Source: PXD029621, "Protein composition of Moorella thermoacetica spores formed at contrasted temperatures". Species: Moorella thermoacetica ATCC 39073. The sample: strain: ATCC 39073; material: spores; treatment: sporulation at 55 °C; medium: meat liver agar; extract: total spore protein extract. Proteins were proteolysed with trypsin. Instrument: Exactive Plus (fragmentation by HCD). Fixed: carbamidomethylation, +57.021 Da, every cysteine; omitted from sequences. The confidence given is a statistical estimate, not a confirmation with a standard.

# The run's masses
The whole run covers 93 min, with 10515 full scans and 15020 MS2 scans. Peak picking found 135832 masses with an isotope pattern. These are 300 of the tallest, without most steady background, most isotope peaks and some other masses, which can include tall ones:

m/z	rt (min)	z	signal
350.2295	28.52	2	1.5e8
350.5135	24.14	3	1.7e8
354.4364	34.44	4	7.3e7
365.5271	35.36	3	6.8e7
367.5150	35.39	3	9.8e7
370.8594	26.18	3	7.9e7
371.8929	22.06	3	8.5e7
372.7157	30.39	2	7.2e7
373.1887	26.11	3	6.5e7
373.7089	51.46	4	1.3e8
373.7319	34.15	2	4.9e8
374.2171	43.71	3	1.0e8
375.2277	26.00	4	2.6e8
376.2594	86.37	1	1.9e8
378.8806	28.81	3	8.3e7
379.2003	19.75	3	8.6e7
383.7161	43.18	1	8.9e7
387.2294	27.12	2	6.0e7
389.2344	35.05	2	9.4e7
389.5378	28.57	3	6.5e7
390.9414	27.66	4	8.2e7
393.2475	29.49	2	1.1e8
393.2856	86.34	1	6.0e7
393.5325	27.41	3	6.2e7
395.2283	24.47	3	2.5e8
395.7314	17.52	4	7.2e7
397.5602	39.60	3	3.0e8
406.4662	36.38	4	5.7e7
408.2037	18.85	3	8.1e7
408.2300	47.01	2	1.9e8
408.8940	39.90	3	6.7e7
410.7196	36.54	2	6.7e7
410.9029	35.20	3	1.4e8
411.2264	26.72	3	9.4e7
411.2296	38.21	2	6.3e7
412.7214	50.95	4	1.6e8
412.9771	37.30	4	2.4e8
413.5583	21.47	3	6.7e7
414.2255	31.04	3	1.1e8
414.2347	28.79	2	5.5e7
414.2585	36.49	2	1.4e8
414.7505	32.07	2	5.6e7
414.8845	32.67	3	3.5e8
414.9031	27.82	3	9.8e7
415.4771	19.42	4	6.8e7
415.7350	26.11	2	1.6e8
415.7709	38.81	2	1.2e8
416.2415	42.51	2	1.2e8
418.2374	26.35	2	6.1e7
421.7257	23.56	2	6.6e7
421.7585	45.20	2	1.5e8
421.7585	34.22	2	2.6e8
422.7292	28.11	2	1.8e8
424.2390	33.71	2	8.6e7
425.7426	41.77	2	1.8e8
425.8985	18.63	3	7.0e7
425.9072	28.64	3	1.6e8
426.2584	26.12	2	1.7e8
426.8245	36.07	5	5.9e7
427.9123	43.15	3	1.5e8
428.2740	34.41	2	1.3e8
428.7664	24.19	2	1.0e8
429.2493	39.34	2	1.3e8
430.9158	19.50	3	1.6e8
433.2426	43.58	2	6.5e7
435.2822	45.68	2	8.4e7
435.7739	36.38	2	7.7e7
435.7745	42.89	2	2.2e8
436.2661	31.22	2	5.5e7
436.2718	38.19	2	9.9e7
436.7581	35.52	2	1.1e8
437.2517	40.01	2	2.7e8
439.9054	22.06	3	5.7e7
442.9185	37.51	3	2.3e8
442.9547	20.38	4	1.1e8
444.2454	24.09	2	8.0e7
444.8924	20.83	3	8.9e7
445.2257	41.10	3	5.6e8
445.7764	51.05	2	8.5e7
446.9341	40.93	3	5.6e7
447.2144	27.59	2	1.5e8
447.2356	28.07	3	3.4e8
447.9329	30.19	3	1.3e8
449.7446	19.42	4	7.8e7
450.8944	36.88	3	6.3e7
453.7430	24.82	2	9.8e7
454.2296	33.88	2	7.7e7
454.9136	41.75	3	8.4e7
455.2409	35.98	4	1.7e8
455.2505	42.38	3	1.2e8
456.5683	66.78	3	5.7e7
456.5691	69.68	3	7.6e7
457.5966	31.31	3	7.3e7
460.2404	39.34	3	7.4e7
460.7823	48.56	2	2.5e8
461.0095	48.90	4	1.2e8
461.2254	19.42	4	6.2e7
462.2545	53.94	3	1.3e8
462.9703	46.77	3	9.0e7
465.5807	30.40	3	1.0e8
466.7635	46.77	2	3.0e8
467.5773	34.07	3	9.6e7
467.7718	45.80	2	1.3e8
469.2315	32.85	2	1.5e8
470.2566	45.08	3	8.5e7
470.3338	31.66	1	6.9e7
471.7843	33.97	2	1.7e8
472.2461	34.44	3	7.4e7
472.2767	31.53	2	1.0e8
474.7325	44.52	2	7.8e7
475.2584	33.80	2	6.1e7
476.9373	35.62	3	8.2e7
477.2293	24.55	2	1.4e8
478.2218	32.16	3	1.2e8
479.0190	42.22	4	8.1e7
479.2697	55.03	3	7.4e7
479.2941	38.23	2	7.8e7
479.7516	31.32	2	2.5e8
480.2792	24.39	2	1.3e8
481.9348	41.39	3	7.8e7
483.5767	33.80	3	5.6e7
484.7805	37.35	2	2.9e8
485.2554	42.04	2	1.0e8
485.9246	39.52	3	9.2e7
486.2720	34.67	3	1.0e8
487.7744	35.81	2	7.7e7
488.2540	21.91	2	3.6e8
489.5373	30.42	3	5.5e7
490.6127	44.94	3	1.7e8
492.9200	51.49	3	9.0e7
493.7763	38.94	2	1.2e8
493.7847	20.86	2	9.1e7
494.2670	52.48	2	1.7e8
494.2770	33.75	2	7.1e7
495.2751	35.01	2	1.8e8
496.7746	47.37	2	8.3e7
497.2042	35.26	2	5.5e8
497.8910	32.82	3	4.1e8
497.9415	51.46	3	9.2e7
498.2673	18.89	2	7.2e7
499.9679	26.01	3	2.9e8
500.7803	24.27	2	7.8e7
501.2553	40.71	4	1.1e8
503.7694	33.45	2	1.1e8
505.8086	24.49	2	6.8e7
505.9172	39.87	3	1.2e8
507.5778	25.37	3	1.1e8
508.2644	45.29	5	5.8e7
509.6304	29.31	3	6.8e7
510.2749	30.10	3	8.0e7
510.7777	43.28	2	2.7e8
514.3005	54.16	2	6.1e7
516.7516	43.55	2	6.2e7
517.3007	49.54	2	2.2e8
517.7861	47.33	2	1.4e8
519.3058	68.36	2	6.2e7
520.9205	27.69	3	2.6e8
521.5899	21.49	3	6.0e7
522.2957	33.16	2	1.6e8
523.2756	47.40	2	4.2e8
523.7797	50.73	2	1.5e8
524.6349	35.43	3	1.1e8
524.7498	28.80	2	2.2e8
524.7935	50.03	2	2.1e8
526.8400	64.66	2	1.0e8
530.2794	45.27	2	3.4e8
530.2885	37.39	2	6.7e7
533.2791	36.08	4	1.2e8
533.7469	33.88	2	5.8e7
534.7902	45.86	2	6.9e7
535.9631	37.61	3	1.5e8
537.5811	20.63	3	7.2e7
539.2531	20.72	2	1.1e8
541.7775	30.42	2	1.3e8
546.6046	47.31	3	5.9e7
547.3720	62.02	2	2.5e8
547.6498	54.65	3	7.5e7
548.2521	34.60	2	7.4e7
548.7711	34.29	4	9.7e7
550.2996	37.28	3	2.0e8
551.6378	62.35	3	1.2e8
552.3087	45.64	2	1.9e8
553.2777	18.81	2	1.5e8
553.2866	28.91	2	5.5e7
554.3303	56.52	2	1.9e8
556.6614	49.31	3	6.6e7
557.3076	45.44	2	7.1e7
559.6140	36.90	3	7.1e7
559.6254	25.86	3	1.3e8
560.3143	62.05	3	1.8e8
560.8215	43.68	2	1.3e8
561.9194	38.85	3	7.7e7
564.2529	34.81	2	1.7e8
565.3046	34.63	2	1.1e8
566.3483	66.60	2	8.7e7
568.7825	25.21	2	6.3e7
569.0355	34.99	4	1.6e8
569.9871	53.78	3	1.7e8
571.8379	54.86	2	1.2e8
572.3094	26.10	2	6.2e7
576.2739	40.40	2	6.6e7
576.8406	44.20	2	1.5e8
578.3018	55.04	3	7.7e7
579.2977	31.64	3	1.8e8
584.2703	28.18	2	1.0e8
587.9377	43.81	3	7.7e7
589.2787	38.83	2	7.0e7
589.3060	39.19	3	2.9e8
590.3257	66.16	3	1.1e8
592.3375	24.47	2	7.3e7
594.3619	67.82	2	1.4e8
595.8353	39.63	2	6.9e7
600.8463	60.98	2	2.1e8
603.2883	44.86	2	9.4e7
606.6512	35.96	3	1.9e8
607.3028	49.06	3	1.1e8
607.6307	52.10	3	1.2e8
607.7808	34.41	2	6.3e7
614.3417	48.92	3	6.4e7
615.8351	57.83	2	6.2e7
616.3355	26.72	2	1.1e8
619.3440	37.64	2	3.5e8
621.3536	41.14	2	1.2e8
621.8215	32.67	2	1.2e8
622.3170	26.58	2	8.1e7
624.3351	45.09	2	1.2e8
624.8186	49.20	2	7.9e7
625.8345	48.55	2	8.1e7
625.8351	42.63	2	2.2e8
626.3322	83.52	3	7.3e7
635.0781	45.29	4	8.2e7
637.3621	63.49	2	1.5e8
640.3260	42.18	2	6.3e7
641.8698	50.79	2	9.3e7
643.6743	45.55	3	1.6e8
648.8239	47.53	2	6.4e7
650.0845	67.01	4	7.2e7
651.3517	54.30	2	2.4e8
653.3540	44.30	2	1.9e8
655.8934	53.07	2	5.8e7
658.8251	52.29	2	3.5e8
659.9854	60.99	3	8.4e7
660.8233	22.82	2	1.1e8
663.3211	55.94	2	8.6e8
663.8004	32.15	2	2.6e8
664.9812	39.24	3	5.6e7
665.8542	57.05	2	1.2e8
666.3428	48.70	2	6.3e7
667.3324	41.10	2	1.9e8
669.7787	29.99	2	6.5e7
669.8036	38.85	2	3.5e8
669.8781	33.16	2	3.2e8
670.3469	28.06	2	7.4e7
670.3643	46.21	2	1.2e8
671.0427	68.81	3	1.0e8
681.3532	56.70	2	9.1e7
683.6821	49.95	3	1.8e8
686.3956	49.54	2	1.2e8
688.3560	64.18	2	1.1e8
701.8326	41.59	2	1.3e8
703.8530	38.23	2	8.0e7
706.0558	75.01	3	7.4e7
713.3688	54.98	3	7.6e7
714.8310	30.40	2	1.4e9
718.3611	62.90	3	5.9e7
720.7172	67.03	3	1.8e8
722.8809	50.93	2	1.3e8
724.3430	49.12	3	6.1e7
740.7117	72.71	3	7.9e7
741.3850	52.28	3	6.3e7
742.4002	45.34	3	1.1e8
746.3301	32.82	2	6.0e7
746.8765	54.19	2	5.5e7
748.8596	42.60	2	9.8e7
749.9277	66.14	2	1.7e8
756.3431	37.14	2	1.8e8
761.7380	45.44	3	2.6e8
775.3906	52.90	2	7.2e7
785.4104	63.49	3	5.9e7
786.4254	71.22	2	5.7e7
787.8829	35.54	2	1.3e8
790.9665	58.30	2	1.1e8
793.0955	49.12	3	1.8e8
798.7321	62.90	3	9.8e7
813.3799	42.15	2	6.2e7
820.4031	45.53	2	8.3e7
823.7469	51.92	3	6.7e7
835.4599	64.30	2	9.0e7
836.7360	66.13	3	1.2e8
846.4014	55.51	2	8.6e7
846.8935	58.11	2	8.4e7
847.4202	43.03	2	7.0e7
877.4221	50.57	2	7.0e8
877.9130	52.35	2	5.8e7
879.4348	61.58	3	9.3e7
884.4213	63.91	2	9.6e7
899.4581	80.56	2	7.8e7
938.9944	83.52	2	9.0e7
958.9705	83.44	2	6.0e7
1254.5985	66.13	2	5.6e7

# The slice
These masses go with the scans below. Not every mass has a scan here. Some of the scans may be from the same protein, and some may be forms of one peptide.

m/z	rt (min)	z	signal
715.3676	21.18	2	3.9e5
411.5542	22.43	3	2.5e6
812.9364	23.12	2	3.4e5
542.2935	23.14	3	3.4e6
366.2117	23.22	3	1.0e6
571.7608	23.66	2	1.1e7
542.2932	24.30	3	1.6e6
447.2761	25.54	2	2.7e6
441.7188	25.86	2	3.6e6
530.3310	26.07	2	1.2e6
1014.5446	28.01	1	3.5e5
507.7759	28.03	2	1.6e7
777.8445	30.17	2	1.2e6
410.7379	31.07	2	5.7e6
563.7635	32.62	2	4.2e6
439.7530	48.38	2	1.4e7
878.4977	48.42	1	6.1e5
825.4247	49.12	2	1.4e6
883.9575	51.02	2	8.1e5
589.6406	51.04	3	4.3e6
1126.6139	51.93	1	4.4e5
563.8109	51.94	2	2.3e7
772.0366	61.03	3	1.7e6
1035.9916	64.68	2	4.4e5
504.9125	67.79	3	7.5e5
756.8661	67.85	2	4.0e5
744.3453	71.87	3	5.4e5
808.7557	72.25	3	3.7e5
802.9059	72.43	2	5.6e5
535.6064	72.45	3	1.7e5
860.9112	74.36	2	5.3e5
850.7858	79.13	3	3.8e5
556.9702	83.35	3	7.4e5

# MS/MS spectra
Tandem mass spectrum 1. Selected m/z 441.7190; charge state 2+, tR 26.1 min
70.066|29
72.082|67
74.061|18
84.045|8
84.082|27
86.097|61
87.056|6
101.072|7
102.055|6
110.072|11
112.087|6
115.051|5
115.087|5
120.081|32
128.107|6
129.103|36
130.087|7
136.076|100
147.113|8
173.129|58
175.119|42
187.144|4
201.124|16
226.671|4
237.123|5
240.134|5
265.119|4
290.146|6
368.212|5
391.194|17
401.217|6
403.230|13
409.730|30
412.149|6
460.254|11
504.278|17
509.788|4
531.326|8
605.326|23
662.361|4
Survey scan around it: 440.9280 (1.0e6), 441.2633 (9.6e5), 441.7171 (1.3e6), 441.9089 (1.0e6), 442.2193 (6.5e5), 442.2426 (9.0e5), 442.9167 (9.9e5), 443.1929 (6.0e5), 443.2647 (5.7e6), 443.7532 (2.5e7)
Match: GGYTLTDR
ID confidence: confident, 99%
Protein: Extracellular solute-binding protein, family 1 (Moth_0067, Q2RMD3)
Fragment matches: 74.06 is Imm-T; 86.10 is Imm-L/I; 87.06 is a2; 112.09 is Imm-R-NH3; 115.05 is b2; 136.08 is Imm-Y; 175.12 is y1; 290.15 is y2; 391.19 is y3; 504.28 is y4; 605.33 is y5

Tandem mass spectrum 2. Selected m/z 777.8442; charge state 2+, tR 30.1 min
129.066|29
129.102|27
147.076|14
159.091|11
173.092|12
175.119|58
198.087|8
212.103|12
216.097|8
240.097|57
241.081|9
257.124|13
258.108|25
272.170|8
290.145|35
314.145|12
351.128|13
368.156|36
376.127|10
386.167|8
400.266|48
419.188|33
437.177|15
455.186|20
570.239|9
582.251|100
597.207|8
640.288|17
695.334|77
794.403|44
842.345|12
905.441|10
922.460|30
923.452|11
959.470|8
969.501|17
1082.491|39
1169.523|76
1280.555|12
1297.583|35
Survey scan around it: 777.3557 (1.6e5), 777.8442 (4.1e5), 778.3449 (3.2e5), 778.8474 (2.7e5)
Match: EQQSCQVIYEDR
ID confidence: confident, 99%
Protein: Alpha amylase, catalytic region (Moth_1856, Q2RHD3)
Fragment matches: 175.12 is y1; 198.09 is internal-QS-H2O; 216.10 is internal-QS; 240.10 is b2-H2O; 241.08 is b2-NH3; 257.12 is internal-QQ; 258.11 is b2; 290.15 is y2; 368.16 is b3-H2O; 376.13 is internal-QSC; 386.17 is b3; 419.19 is y3; 455.19 is b4-H2O; 582.25 is y4; 640.29 is y10-H2O^2+; 695.33 is y5; 794.40 is y6; 842.35 is b7-H2O; 905.44 is y7-NH3; 922.46 is y7; 1082.49 is y8; 1169.52 is y9; 1280.56 is y10-NH3; 1297.58 is y10

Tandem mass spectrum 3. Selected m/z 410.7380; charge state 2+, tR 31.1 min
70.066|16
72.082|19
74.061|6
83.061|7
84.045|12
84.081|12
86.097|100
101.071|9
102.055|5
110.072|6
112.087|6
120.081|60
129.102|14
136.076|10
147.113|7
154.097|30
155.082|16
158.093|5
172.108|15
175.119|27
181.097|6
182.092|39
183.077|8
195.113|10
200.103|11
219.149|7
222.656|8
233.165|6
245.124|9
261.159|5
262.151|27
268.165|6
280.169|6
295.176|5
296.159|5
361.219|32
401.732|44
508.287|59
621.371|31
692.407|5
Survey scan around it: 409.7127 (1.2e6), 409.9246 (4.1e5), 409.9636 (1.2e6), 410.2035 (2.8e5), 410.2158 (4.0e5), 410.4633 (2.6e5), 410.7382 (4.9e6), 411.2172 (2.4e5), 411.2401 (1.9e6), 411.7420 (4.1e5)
Match: QAIFVSR
ID confidence: confident, 99%
Protein: Extracellular solute-binding protein, family 1 (Moth_0067, Q2RMD3)
Fragment matches: 72.08 is Imm-V; 84.05 is Imm-Q-NH3; 86.10 is Imm-L/I; 101.07 is a1; 112.09 is Imm-R-NH3; 120.08 is Imm-F; 158.09 is y1-NH3; 172.11 is a2; 175.12 is y1; 182.09 is b2-H2O; 183.08 is b2-NH3; 200.10 is b2; 233.17 is internal-IF-CO; 245.12 is y2-NH3; 261.16 is internal-IF; 262.15 is y2; 295.18 is b3-H2O; 296.16 is b3-NH3; 361.22 is y3; 401.73 is precursor-H2O^2+; 508.29 is y4; 621.37 is y5; 692.41 is y6

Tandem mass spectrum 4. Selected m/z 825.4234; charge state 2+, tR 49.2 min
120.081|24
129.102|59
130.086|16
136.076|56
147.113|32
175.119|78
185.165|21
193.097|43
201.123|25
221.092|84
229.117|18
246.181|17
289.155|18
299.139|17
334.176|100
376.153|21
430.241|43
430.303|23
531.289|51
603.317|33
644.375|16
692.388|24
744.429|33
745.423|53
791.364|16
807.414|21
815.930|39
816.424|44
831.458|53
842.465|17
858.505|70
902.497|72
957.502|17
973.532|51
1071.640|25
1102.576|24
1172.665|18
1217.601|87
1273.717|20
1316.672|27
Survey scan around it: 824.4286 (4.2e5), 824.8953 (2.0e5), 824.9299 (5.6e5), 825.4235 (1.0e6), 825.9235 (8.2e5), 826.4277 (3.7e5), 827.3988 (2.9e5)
Match: GYLVDEAASGQEALVK
ID confidence: confident, 99%
Protein: Stage 0 sporulation protein A homolog (Moth_0692, Q2RKM8)
Fragment matches: 129.10 is y1-H2O; 130.09 is y1-NH3; 136.08 is Imm-Y; 147.11 is y1; 193.10 is a2; 221.09 is b2; 246.18 is y2; 334.18 is b3; 430.30 is y4; 744.43 is y7; 816.42 is precursor-H2O^2+; 831.46 is y8; 902.50 is y9; 973.53 is y10; 1102.58 is y11; 1217.60 is y12; 1316.67 is y13

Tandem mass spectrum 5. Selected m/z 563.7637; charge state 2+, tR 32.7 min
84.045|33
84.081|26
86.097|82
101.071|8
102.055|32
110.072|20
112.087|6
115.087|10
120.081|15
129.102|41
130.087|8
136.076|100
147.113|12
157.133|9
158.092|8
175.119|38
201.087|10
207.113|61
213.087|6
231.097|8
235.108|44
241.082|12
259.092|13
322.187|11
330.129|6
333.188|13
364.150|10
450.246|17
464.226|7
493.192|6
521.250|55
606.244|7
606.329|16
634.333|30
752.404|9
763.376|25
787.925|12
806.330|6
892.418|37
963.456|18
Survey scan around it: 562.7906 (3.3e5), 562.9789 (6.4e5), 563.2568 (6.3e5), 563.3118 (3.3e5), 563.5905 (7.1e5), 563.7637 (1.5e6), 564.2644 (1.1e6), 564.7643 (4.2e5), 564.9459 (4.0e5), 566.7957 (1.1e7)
Match: YAEEIGMGTR
ID confidence: confident, 99%
Protein: 4Fe-4S ferredoxin, iron-sulfur binding protein (Moth_1109, Q2RJG6)
Fragment matches: 84.05 is Imm-E-H2O; 86.10 is Imm-L/I; 102.06 is Imm-E; 112.09 is Imm-R-NH3; 136.08 is Imm-Y; 158.09 is y1-NH3; 175.12 is y1; 201.09 is internal-AE; 207.11 is a2; 231.10 is internal-EE-CO; 235.11 is b2; 241.08 is internal-EE-H2O; 259.09 is internal-EE; 330.13 is internal-AEE; 333.19 is y3; 364.15 is b3; 464.23 is y4; 493.19 is b4; 521.25 is y5; 634.33 is y6; 763.38 is y7; 892.42 is y8; 963.46 is y9

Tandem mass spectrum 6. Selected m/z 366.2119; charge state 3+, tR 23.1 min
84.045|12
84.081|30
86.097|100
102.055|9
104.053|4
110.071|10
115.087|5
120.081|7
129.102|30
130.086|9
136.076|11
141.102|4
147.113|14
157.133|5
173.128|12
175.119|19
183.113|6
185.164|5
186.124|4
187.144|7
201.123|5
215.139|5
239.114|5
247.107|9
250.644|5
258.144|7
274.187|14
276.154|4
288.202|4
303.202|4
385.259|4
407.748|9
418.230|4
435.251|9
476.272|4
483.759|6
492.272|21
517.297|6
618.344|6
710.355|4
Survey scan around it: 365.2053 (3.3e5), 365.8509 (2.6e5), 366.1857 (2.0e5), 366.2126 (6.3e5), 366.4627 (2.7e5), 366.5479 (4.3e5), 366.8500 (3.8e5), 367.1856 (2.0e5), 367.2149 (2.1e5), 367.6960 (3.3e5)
Match: LNVRNPEVR
ID confidence: confident, 99%
Protein: Alpha amylase, catalytic region (Moth_1856, Q2RHD3)
Fragment matches: 84.05 is Imm-E-H2O; 86.10 is Imm-L/I; 102.06 is Imm-E; 175.12 is y1; 250.64 is y4^2+; 274.19 is y2; 435.25 is y7^2+; 483.76 is y8-NH3^2+; 492.27 is y8^2+

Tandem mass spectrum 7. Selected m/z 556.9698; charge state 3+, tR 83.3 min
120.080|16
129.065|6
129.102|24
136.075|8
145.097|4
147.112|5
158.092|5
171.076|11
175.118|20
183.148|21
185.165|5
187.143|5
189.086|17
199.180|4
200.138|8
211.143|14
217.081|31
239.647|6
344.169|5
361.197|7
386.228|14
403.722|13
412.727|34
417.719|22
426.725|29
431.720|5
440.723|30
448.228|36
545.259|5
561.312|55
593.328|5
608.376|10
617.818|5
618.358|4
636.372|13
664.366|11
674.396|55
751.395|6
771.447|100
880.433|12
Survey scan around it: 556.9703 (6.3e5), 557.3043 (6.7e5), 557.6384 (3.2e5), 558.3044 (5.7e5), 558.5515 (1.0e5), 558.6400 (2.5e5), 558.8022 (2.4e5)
Match: unassigned

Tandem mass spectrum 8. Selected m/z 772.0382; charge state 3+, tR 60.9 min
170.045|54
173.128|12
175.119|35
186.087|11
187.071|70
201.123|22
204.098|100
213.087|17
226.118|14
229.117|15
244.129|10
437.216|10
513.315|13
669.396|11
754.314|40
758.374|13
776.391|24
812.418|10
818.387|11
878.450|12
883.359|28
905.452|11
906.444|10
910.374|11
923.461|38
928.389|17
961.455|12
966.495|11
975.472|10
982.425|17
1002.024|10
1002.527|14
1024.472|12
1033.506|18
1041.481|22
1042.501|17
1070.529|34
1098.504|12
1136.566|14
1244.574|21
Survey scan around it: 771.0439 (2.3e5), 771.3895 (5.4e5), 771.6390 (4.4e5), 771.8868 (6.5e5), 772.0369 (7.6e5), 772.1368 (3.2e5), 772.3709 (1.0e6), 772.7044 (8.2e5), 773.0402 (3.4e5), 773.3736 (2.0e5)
Match: DKFGQSLFFPDAGKDENTLGQ
ID confidence: fairly confident, 90%
Protein: Extracellular solute-binding protein, family 1 (Moth_0067, Q2RMD3)
Fragment matches: 173.13 is internal-SL-CO; 186.09 is y2-H2O; 187.07 is y2-NH3; 201.12 is internal-SL; 204.10 is y2; 213.09 is internal-PD; 226.12 is b2-H2O; 244.13 is b2; 776.39 is b7; 818.39 is b15-H2O^2+; 905.45 is b8-H2O; 923.46 is b8; 961.46 is y9; 1070.53 is b9; 1244.57 is y12

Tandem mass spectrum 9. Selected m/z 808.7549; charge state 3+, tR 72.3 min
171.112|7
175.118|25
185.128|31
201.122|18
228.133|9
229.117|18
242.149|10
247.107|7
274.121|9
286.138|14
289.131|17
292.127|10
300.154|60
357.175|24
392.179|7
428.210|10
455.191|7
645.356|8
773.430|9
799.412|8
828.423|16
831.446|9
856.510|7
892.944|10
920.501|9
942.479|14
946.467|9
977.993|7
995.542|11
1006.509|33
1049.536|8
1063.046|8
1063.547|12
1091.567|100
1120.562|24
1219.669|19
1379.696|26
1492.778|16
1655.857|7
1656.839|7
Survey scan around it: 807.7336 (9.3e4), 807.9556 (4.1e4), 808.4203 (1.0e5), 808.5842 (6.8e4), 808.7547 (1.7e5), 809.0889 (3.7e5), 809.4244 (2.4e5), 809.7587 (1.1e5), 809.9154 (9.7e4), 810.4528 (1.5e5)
Match: AIDLGAVEYLCKPYSVEELVR
ID confidence: confident, 99%
Protein: Stage 0 sporulation protein A homolog (Moth_0692, Q2RKM8)
Fragment matches: 171.11 is internal-LG; 175.12 is y1; 185.13 is b2; 201.12 is internal-ID-CO; 228.13 is internal-GAV; 229.12 is internal-ID; 242.15 is internal-LGA; 274.12 is internal-LC; 286.14 is internal-DLG; 289.13 is internal-CK; 300.15 is b3; 357.18 is internal-DLGA; 392.18 is internal-VEY; 645.36 is y5; 828.42 is y13^2+; 831.45 is y7; 892.94 is y14^2+; 942.48 is y15^2+; 977.99 is y16^2+; 1006.51 is y17^2+; 1063.05 is y18^2+; 1063.55 is y18^2+ isotope; 1091.57 is y9; 1120.56 is y19^2+; 1219.67 is y10; 1379.70 is y11; 1492.78 is y12

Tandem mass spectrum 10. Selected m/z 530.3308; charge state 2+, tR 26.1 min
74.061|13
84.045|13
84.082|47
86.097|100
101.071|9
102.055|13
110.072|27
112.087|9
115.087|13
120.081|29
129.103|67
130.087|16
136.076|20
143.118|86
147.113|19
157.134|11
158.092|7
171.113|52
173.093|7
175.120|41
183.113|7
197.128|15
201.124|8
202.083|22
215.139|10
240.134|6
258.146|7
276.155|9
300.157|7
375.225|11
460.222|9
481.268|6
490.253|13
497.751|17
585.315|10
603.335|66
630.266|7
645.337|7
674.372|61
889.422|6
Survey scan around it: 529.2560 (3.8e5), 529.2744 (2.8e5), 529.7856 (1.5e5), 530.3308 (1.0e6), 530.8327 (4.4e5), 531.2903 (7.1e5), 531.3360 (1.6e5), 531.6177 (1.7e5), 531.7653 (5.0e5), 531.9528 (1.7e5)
Match: not identified

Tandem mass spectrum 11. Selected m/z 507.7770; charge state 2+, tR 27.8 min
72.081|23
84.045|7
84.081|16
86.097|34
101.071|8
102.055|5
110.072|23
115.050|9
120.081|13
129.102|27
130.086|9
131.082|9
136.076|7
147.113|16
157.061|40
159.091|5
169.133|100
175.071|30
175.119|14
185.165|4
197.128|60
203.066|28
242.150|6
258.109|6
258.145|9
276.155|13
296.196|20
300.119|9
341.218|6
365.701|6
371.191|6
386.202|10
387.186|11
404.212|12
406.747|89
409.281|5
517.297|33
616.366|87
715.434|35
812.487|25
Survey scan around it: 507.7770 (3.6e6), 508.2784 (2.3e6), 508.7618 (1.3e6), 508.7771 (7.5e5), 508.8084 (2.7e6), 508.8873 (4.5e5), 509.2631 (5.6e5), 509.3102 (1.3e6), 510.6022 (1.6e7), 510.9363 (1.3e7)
Match: SDPVVLQEK
ID confidence: confident, 99%
Protein: 4Fe-4S ferredoxin, iron-sulfur binding protein (Moth_1109, Q2RJG6)
Fragment matches: 72.08 is Imm-V; 84.05 is Imm-E-H2O; 84.08 is Imm-K-NH3; 86.10 is Imm-L/I; 101.07 is Imm-Q; 102.06 is Imm-E; 129.10 is y1-H2O; 130.09 is y1-NH3; 147.11 is y1; 169.13 is internal-PV-CO; 175.07 is a2; 197.13 is internal-PV; 203.07 is b2; 242.15 is internal-LQ; 258.11 is internal-QE; 258.15 is y2-H2O; 276.16 is y2; 296.20 is internal-PVV; 300.12 is b3; 341.22 is internal-VLQ; 371.19 is internal-LQE; 386.20 is y3-H2O; 387.19 is y3-NH3; 404.21 is y3; 406.75 is y7^2+; 409.28 is internal-PVVL; 517.30 is y4; 616.37 is y5; 715.43 is y6; 812.49 is y7

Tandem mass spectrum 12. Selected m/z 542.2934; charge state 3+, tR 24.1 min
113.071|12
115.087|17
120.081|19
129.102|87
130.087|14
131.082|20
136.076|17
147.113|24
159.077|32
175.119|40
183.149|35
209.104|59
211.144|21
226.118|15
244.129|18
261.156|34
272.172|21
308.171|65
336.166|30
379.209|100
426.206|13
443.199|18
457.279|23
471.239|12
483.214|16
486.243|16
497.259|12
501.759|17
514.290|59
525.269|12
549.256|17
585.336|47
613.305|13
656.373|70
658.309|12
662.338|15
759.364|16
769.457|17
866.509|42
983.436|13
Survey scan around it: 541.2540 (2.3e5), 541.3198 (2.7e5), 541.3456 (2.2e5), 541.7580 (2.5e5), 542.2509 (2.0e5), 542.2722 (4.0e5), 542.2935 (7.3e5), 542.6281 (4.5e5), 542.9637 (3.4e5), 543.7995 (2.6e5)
Match: TGDKQQTPLAAGPVNK
ID confidence: confident, 99%
Protein: Extracellular solute-binding protein, family 1 (Moth_0067, Q2RMD3)
Fragment matches: 129.10 is y1-H2O; 130.09 is y1-NH3; 131.08 is y2^2+; 147.11 is y1; 159.08 is b2; 226.12 is internal-AGP; 244.13 is y2-NH3; 261.16 is y2; 457.28 is y4; 585.34 is y6; 656.37 is y7; 658.31 is b6; 759.36 is b7; 769.46 is y8; 866.51 is y9

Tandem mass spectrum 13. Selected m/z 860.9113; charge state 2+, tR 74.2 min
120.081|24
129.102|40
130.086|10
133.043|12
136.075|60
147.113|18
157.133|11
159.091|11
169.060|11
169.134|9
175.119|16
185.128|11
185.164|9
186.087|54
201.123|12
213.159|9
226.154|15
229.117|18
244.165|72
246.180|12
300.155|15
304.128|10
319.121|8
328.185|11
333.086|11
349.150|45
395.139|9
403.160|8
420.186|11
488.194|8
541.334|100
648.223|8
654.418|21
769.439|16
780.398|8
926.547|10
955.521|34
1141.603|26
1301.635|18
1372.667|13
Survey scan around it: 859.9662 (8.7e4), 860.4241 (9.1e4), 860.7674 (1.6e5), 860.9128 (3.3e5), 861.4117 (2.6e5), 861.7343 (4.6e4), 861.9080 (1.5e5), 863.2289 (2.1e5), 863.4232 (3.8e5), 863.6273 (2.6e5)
Match: ANYACWWDIPSLPK
ID confidence: confident, 99%
Protein: Alpha amylase, catalytic region (Moth_1856, Q2RHD3)
Fragment matches: 129.10 is y1-H2O; 130.09 is y1-NH3; 133.04 is Imm-C(cam); 136.08 is Imm-Y; 147.11 is y1; 159.09 is Imm-W; 169.06 is b2-NH3; 186.09 is b2; 201.12 is internal-SL; 226.15 is y2-H2O; 229.12 is internal-DI; 244.17 is y2; 349.15 is b3; 395.14 is internal-YAC; 403.16 is b4-NH3; 420.19 is b4; 488.19 is internal-WWD; 541.33 is y5; 648.22 is internal-CWWD; 654.42 is y6; 769.44 is y7; 955.52 is y8; 1141.60 is y9; 1301.64 is y10; 1372.67 is y11

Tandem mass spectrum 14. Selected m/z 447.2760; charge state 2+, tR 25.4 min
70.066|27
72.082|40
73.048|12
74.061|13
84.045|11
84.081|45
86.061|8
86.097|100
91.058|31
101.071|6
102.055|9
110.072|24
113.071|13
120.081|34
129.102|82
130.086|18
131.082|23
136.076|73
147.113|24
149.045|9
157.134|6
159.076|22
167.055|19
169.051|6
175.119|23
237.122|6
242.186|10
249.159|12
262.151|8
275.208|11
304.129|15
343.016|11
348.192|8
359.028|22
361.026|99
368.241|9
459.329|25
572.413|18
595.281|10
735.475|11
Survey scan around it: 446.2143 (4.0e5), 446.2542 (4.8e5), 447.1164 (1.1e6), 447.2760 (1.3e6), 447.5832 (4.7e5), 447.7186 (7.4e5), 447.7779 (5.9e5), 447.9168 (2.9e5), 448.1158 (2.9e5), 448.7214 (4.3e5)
Match: GTYLALKK
ID confidence: confident, 99%
Protein: Extracellular solute-binding protein, family 1 (Moth_0067, Q2RMD3)
Fragment matches: 74.06 is Imm-T; 84.08 is Imm-K-NH3; 86.10 is Imm-L/I; 129.10 is y1-H2O; 130.09 is y1-NH3; 131.08 is a2; 136.08 is Imm-Y; 147.11 is y1; 159.08 is b2; 275.21 is y2; 304.13 is b3-H2O; 348.19 is internal-YLA; 368.24 is y6^2+; 459.33 is y4; 572.41 is y5; 735.48 is y6

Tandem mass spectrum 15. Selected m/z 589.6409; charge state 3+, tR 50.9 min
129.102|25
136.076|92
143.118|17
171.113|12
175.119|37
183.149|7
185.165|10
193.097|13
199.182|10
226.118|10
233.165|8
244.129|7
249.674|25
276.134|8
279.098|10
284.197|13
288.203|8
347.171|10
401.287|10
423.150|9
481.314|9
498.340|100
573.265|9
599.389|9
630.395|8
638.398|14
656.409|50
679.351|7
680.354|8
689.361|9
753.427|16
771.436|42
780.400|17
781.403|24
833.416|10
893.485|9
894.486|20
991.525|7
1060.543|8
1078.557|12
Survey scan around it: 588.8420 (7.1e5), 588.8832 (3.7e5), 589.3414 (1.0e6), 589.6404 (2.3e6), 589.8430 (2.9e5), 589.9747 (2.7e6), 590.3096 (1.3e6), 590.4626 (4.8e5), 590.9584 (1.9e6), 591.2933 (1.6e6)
Match: DKFQAVSGYDGTPLLR
ID confidence: confident, 98%
Protein: 4Fe-4S ferredoxin, iron-sulfur binding protein (Moth_1109, Q2RJG6)
Fragment matches: 136.08 is Imm-Y; 143.12 is internal-AV-CO; 171.11 is internal-AV; 175.12 is y1; 226.12 is b2-H2O; 244.13 is b2; 249.67 is y4^2+; 276.13 is internal-FQ; 279.10 is internal-YD; 288.20 is y2; 347.17 is internal-FQA; 401.29 is y3; 423.15 is internal-SGYD; 481.31 is y4-NH3; 498.34 is y4; 573.27 is b5-NH3; 599.39 is y5; 638.40 is y6-H2O; 656.41 is y6; 680.35 is y13-NH3^2+; 689.36 is b6; 753.43 is y7-H2O; 771.44 is y7; 833.42 is b8; 991.53 is y9; 1060.54 is y10-H2O; 1078.56 is y10

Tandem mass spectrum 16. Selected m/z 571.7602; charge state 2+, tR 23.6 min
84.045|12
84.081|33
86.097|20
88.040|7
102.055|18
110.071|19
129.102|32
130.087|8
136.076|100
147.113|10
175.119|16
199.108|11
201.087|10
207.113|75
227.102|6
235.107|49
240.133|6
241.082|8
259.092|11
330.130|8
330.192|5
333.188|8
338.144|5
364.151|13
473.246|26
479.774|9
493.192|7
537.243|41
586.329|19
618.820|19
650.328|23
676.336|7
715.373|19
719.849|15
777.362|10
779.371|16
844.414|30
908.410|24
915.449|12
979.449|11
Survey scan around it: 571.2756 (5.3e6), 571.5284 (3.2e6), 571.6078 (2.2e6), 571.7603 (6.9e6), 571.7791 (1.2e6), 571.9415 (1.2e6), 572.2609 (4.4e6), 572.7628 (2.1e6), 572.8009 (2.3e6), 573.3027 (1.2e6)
Against scan 5, the neutral mass is about 15.99 Da heavier. Recurring here: scan 5's b2, b3, b4, y1 and y3. Shifted by that mass: that scan's y5 to 537.24, y6 to 650.33, y7 to 779.37, y8 to 908.41, y9 to 979.45.
Match: YAEEIGM[Oxidation]GTR
ID confidence: confident, 99%
Protein: 4Fe-4S ferredoxin, iron-sulfur binding protein (Moth_1109, Q2RJG6)
Fragment matches: 84.05 is Imm-E-H2O; 86.10 is Imm-L/I; 102.06 is Imm-E; 136.08 is Imm-Y; 175.12 is y1; 201.09 is internal-AE; 207.11 is a2; 235.11 is b2; 241.08 is internal-EE-H2O; 259.09 is internal-EE; 330.13 is internal-AEE; 333.19 is y3; 364.15 is b3; 473.25 is y5-CH4SO; 493.19 is b4; 537.24 is y5; 586.33 is y6-CH4SO; 650.33 is y6; 715.37 is y7-CH4SO; 779.37 is y7; 844.41 is y8-CH4SO; 908.41 is y8; 915.45 is y9-CH4SO; 979.45 is y9

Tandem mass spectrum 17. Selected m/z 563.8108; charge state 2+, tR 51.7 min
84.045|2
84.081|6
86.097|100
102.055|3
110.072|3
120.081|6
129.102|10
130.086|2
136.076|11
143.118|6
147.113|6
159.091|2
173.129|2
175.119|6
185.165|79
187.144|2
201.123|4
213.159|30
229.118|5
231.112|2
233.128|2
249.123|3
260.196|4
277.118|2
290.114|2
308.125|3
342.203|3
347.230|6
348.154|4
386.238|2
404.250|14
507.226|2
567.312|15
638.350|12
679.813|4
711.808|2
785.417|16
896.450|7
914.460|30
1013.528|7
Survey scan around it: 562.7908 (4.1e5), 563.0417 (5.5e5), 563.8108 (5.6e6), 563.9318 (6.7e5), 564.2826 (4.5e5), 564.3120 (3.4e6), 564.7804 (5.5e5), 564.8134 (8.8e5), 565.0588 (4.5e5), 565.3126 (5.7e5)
Match: IVEFAYGSLK
ID confidence: confident, 99%
Protein: 4Fe-4S ferredoxin, iron-sulfur binding protein (Moth_1109, Q2RJG6)
Fragment matches: 84.05 is Imm-E-H2O; 84.08 is Imm-K-NH3; 86.10 is Imm-L/I; 102.06 is Imm-E; 120.08 is Imm-F; 129.10 is y1-H2O; 130.09 is y1-NH3; 136.08 is Imm-Y; 147.11 is y1; 173.13 is internal-SL-CO; 185.17 is a2; 201.12 is internal-SL; 213.16 is b2; 229.12 is internal-VE; 249.12 is internal-EF-CO; 260.20 is y2; 277.12 is internal-EF; 290.11 is internal-YGS-H2O; 308.13 is internal-YGS; 342.20 is b3; 347.23 is y3; 348.15 is internal-EFA; 386.24 is y4-H2O; 404.25 is y4; 567.31 is y5; 638.35 is y6; 785.42 is y7; 896.45 is y8-H2O; 914.46 is y8; 1013.53 is y9

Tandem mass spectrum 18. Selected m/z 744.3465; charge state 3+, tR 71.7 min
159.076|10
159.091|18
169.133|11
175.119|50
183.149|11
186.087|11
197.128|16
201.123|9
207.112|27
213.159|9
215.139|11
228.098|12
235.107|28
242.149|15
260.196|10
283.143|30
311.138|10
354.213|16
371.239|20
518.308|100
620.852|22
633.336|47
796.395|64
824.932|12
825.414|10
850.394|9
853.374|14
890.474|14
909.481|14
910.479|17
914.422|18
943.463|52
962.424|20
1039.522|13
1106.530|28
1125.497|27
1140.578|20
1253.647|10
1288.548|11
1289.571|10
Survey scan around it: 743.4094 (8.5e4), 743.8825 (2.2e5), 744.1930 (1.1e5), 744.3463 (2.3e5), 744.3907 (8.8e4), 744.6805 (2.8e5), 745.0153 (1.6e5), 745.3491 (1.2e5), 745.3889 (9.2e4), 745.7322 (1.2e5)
Match: GAGSPYKDWYYFYDFPVR
ID confidence: confident, 99%
Protein: Alpha amylase, catalytic region (Moth_1856, Q2RHD3)
Fragment matches: 159.09 is Imm-W; 169.13 is internal-PV-CO; 175.12 is y1; 186.09 is b3; 197.13 is internal-PV; 283.14 is internal-YF-CO; 311.14 is internal-YF; 354.21 is y3-NH3; 371.24 is y3; 518.31 is y4; 633.34 is y5; 796.40 is y6; 943.46 is y7; 962.42 is b9; 1106.53 is y8; 1125.50 is b10; 1288.55 is b11

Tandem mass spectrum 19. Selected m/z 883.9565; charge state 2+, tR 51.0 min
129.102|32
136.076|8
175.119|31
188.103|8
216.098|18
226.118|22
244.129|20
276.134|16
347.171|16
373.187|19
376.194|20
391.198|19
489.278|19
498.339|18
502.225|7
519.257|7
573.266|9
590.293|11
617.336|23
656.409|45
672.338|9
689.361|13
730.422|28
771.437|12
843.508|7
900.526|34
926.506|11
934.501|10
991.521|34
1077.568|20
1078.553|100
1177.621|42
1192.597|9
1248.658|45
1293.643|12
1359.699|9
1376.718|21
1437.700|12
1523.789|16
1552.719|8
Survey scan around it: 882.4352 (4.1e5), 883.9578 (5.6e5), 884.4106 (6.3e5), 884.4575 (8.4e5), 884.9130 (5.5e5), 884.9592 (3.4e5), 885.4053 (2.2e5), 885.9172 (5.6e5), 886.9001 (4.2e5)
Same neutral mass as scan 15, at another charge and at about the same time. The peaks in common include scan 15's b2, b6, y1, y4, y6, y7, y9 and y10.
Match: DKFQAVSGYDGTPLLR
ID confidence: confident, 99%
Protein: 4Fe-4S ferredoxin, iron-sulfur binding protein (Moth_1109, Q2RJG6)
Fragment matches: 136.08 is Imm-Y; 175.12 is y1; 226.12 is b2-H2O; 244.13 is b2; 276.13 is internal-FQ; 347.17 is internal-FQA; 373.19 is b3-H2O; 391.20 is b3; 498.34 is y4; 502.23 is b4-NH3; 519.26 is b4; 573.27 is b5-NH3; 590.29 is b5; 656.41 is y6; 672.34 is b6-NH3; 689.36 is b6; 771.44 is y7; 934.50 is y8; 991.52 is y9; 1078.55 is y10; 1177.62 is y11; 1248.66 is y12; 1359.70 is y13-NH3; 1376.72 is y13; 1523.79 is y14

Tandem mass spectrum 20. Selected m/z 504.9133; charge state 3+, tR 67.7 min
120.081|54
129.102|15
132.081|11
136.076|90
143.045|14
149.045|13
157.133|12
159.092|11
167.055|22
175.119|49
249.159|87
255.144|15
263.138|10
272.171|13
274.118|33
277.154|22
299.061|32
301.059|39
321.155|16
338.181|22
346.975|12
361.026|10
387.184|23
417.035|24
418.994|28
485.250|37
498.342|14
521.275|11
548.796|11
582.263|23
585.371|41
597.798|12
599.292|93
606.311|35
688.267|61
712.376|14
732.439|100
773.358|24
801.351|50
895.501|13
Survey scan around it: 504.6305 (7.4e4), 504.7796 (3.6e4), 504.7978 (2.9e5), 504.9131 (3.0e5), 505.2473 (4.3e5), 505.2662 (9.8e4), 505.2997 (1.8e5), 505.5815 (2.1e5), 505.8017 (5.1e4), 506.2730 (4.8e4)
Match: DWDRDLLNFYR
ID confidence: confident, 99%
Protein: Alpha amylase, catalytic region (Moth_1856, Q2RHD3)
Fragment matches: 120.08 is Imm-F; 136.08 is Imm-Y; 159.09 is Imm-W; 175.12 is y1; 274.12 is a2; 321.16 is y2-NH3; 338.18 is y2; 485.25 is y3; 548.80 is y8^2+; 582.26 is y4-NH3; 597.80 is y9-NH3^2+; 599.29 is y4; 606.31 is y9^2+; 688.27 is b5; 712.38 is y5; 773.36 is a6; 801.35 is b6
Probably mixed in: LYFSLLPR [z=2] - 272.17 is y2; 277.15 is b2; 498.34 is y4; 585.37 is y5; 732.44 is y6; 895.50 is y7

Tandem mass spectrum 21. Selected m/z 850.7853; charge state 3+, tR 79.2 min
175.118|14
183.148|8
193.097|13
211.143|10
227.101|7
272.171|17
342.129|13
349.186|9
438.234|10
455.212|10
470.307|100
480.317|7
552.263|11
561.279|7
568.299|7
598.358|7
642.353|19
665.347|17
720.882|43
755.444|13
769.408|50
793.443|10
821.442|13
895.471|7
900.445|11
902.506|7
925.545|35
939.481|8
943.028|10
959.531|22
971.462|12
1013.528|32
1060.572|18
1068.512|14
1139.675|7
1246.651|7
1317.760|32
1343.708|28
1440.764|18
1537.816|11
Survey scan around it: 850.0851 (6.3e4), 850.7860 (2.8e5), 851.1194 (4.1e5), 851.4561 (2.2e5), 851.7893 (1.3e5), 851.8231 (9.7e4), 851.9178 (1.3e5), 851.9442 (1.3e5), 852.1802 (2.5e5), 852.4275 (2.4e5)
Match: no reliable match

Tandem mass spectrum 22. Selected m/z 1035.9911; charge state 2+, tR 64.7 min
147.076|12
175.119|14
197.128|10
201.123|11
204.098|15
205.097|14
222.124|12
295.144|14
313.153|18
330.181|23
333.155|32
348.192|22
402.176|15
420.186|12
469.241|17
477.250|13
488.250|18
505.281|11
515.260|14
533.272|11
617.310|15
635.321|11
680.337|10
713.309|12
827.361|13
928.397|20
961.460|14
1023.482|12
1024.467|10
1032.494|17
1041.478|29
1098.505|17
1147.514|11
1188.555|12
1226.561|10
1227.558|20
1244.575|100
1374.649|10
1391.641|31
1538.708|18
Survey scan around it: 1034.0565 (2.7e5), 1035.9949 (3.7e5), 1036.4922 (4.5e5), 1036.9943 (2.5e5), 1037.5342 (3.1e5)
Compared with scan 8, the neutral mass is about 243.13 Da lighter. Shared peaks include that scan's y2, y9 and y12. Shifted by that mass: scan 8's b7 to 533.27 (b5 here), b8 to 680.34 (b6 here).
Match: FGQSLFFPDAGKDENTLGQ
ID confidence: confident, 99%
Protein: Extracellular solute-binding protein, family 1 (Moth_0067, Q2RMD3)
Fragment matches: 147.08 is y1; 201.12 is internal-SL; 204.10 is y2; 205.10 is b2; 295.14 is internal-FF; 330.18 is internal-SLF-H2O; 333.16 is b3; 348.19 is internal-SLF; 402.18 is b4-H2O; 420.19 is b4; 469.24 is internal-PDAGK; 505.28 is internal-LFFP; 515.26 is b5-H2O; 533.27 is b5; 680.34 is b6; 961.46 is y9; 1032.49 is y10; 1147.51 is y11; 1226.56 is y12-H2O; 1227.56 is y12-NH3; 1244.58 is y12; 1391.64 is y13; 1538.71 is y14

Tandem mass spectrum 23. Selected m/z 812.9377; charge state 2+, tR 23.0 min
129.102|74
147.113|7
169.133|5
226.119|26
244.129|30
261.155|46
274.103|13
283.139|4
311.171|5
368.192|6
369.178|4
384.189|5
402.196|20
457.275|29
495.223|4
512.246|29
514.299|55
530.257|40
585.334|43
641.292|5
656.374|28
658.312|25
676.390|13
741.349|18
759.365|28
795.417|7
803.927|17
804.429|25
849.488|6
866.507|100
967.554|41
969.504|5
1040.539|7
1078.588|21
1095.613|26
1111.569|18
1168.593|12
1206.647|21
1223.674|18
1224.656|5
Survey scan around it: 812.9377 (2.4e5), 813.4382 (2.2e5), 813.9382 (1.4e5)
Same neutral mass as scan 12, at another charge. Recurring here: that scan's b6, b7, y1, y2, y4, y6, y7 and y9.
Match: TGDKQQTPLAAGPVNK
ID confidence: confident, 99%
Protein: Extracellular solute-binding protein, family 1 (Moth_0067, Q2RMD3)
Fragment matches: 129.10 is y1-H2O; 147.11 is y1; 226.12 is internal-AGP; 244.13 is y2-NH3; 261.16 is y2; 274.10 is b3; 311.17 is internal-PVN; 368.19 is internal-GPVN; 384.19 is b4-H2O; 402.20 is b4; 457.28 is y4; 512.25 is b5-H2O; 514.30 is y5; 530.26 is b5; 585.33 is y6; 641.29 is b6-NH3; 656.37 is y7; 658.31 is b6; 676.39 is y13^2+; 741.35 is b7-H2O; 759.37 is b7; 803.93 is precursor-H2O^2+; 804.43 is precursor-NH3^2+; 849.49 is y9-NH3; 866.51 is y9; 967.55 is y10; 969.50 is b9; 1040.54 is b10; 1078.59 is y11-NH3; 1095.61 is y11; 1111.57 is b11; 1168.59 is b12; 1206.65 is y12-NH3; 1223.67 is y12

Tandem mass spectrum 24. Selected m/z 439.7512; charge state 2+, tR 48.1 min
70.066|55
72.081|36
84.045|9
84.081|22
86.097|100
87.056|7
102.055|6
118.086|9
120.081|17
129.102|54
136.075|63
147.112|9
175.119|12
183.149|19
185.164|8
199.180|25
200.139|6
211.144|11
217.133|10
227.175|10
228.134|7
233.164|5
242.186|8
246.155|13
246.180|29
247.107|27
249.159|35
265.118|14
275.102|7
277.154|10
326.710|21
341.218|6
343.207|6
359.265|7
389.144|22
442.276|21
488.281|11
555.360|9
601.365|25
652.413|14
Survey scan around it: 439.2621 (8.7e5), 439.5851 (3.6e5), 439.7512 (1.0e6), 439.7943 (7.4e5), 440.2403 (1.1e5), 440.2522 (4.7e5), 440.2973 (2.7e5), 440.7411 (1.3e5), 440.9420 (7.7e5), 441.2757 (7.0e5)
Match: EYNLIKV
ID confidence: confident, 98%
Protein: 4Fe-4S ferredoxin, iron-sulfur binding protein (Moth_1109, Q2RJG6)
Fragment matches: 72.08 is Imm-V; 84.05 is Imm-E-H2O; 84.08 is Imm-K-NH3; 86.10 is Imm-L/I; 87.06 is Imm-N; 102.06 is a1; 118.09 is y1; 136.08 is Imm-Y; 246.18 is y2; 265.12 is a2; 275.10 is b2-H2O; 341.22 is internal-NLI; 359.27 is y3; 389.14 is b3-H2O
Probably mixed in: LIPLVAPR [z=2] - 175.12 is y1; 227.18 is b2; 343.21 is y3; 442.28 is y4; 555.36 is y5; 652.41 is y6

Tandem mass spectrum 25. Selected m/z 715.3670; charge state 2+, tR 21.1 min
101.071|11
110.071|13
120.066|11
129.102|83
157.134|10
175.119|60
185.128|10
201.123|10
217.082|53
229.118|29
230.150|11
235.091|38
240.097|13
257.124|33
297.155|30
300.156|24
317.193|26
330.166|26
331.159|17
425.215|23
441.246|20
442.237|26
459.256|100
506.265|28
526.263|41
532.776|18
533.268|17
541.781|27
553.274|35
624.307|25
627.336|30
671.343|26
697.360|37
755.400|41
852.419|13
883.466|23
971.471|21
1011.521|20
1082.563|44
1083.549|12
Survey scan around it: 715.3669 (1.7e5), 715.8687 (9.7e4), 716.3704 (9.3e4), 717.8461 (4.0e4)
Match: KTTGAPAQQQALDT
ID confidence: confident, 99%
Protein: Stage 0 sporulation protein A homolog (Moth_0692, Q2RKM8)
Fragment matches: 101.07 is Imm-Q; 120.07 is y1; 157.13 is internal-AL-CO; 185.13 is internal-AL; 201.12 is internal-LD-CO; 217.08 is y2-H2O; 229.12 is internal-LD; 230.15 is b2; 235.09 is y2; 257.12 is internal-QQ; 297.16 is internal-PAQ; 300.16 is internal-ALD; 330.17 is y3-H2O; 331.16 is internal-TTGA; 425.22 is internal-PAQQ; 441.25 is b5-H2O; 442.24 is b9^2+; 459.26 is b5; 506.27 is b10^2+; 532.78 is b11-H2O^2+; 533.27 is b11-NH3^2+; 541.78 is b11^2+; 553.27 is internal-PAQQQ; 624.31 is internal-PAQQQA; 627.34 is b7; 755.40 is b8; 883.47 is b9; 971.47 is y9; 1011.52 is b10; 1082.56 is b11

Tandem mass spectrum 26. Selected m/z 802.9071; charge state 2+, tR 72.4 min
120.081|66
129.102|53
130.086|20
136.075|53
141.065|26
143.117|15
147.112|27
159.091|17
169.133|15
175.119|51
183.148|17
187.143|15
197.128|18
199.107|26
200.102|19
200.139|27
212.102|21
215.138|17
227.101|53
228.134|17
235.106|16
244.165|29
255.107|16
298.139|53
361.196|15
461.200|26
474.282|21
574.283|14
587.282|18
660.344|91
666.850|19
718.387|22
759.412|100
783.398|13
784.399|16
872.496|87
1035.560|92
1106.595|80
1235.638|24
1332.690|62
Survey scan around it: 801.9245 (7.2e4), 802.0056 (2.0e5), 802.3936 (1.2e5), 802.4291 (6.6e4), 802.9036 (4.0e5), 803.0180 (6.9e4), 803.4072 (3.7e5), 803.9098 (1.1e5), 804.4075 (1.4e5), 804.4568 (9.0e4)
Match: GTNPEAYIVGEIWR
ID confidence: confident, 99%
Protein: Alpha amylase, catalytic region (Moth_1856, Q2RHD3)
Fragment matches: 136.08 is Imm-Y; 141.07 is b2-H2O; 159.09 is Imm-W; 175.12 is y1; 199.11 is internal-PE-CO; 212.10 is internal-NP; 227.10 is internal-PE; 235.11 is internal-AY; 255.11 is b3-H2O; 298.14 is internal-PEA; 361.20 is y2; 461.20 is internal-PEAY; 474.28 is y3; 574.28 is internal-PEAYI; 660.34 is y5; 666.85 is y11^2+; 759.41 is y6; 872.50 is y7; 1035.56 is y8; 1106.60 is y9; 1235.64 is y10; 1332.69 is y11

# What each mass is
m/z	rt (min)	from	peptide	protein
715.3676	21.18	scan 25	KTTGAPAQQQALDT	Stage 0 sporulation protein A homolog (Q2RKM8)
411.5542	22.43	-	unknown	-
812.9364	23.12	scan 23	TGDKQQTPLAAGPVNK	Extracellular solute-binding protein, family 1 (Q2RMD3)
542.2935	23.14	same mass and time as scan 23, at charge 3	TGDKQQTPLAAGPVNK	Extracellular solute-binding protein, family 1 (Q2RMD3)
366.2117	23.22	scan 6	LNVRNPEVR	Alpha amylase, catalytic region (Q2RHD3)
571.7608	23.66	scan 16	YAEEIGM[Oxidation]GTR	4Fe-4S ferredoxin, iron-sulfur binding protein (Q2RJG6)
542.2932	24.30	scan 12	TGDKQQTPLAAGPVNK	Extracellular solute-binding protein, family 1 (Q2RMD3)
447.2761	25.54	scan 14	GTYLALKK	Extracellular solute-binding protein, family 1 (Q2RMD3)
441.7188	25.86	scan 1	GGYTLTDR	Extracellular solute-binding protein, family 1 (Q2RMD3)
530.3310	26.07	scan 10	unknown	-
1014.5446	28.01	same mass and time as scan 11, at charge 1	SDPVVLQEK	4Fe-4S ferredoxin, iron-sulfur binding protein (Q2RJG6)
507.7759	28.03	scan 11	SDPVVLQEK	4Fe-4S ferredoxin, iron-sulfur binding protein (Q2RJG6)
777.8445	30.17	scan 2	EQQSCQVIYEDR	Alpha amylase, catalytic region (Q2RHD3)
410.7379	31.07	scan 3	QAIFVSR	Extracellular solute-binding protein, family 1 (Q2RMD3)
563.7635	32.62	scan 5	YAEEIGMGTR	4Fe-4S ferredoxin, iron-sulfur binding protein (Q2RJG6)
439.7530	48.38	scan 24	EYNLIKV	4Fe-4S ferredoxin, iron-sulfur binding protein (Q2RJG6)
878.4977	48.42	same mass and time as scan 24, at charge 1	EYNLIKV	4Fe-4S ferredoxin, iron-sulfur binding protein (Q2RJG6)
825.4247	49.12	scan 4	GYLVDEAASGQEALVK	Stage 0 sporulation protein A homolog (Q2RKM8)
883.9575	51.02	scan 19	DKFQAVSGYDGTPLLR	4Fe-4S ferredoxin, iron-sulfur binding protein (Q2RJG6)
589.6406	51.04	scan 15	DKFQAVSGYDGTPLLR	4Fe-4S ferredoxin, iron-sulfur binding protein (Q2RJG6)
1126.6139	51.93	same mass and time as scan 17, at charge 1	IVEFAYGSLK	4Fe-4S ferredoxin, iron-sulfur binding protein (Q2RJG6)
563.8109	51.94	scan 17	IVEFAYGSLK	4Fe-4S ferredoxin, iron-sulfur binding protein (Q2RJG6)
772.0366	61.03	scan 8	DKFGQSLFFPDAGKDENTLGQ	Extracellular solute-binding protein, family 1 (Q2RMD3)
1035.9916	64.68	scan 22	FGQSLFFPDAGKDENTLGQ	Extracellular solute-binding protein, family 1 (Q2RMD3)
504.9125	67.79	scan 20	DWDRDLLNFYR	Alpha amylase, catalytic region (Q2RHD3)
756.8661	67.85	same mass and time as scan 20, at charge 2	DWDRDLLNFYR	Alpha amylase, catalytic region (Q2RHD3)
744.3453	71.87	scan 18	GAGSPYKDWYYFYDFPVR	Alpha amylase, catalytic region (Q2RHD3)
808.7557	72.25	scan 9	AIDLGAVEYLCKPYSVEELVR	Stage 0 sporulation protein A homolog (Q2RKM8)
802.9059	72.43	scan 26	GTNPEAYIVGEIWR	Alpha amylase, catalytic region (Q2RHD3)
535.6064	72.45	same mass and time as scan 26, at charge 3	GTNPEAYIVGEIWR	Alpha amylase, catalytic region (Q2RHD3)
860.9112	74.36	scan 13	ANYACWWDIPSLPK	Alpha amylase, catalytic region (Q2RHD3)
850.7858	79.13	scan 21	unknown	-
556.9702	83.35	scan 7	unknown	-

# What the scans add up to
- Scans 1, 3, 8, 12, 14, 22 and 23: 6 peptides of Extracellular solute-binding protein, family 1 (Moth_0067, Q2RMD3). These scans cover residues 30-45, 155-161, 205-220 and 280-300 of its 300 residues.
- Scans 2, 6, 13, 18, 20 and 26: 6 peptides of Alpha amylase, catalytic region (Moth_1856, Q2RHD3). These scans cover residues 29-40, 244-261, 266-288, 329-342 and 477-487 of its 586 residues.
- Scans 4, 9 and 25: 3 peptides of Stage 0 sporulation protein A homolog (Moth_0692, Q2RKM8). These scans cover residues 30-45, 100-120 and 257-270 of its 270 residues.
- Scans 5, 11, 15, 16, 17, 19 and 24: 5 peptides of 4Fe-4S ferredoxin, iron-sulfur binding protein (Moth_1109, Q2RJG6). These scans cover residues 244-262 and 333-365 of its 365 residues.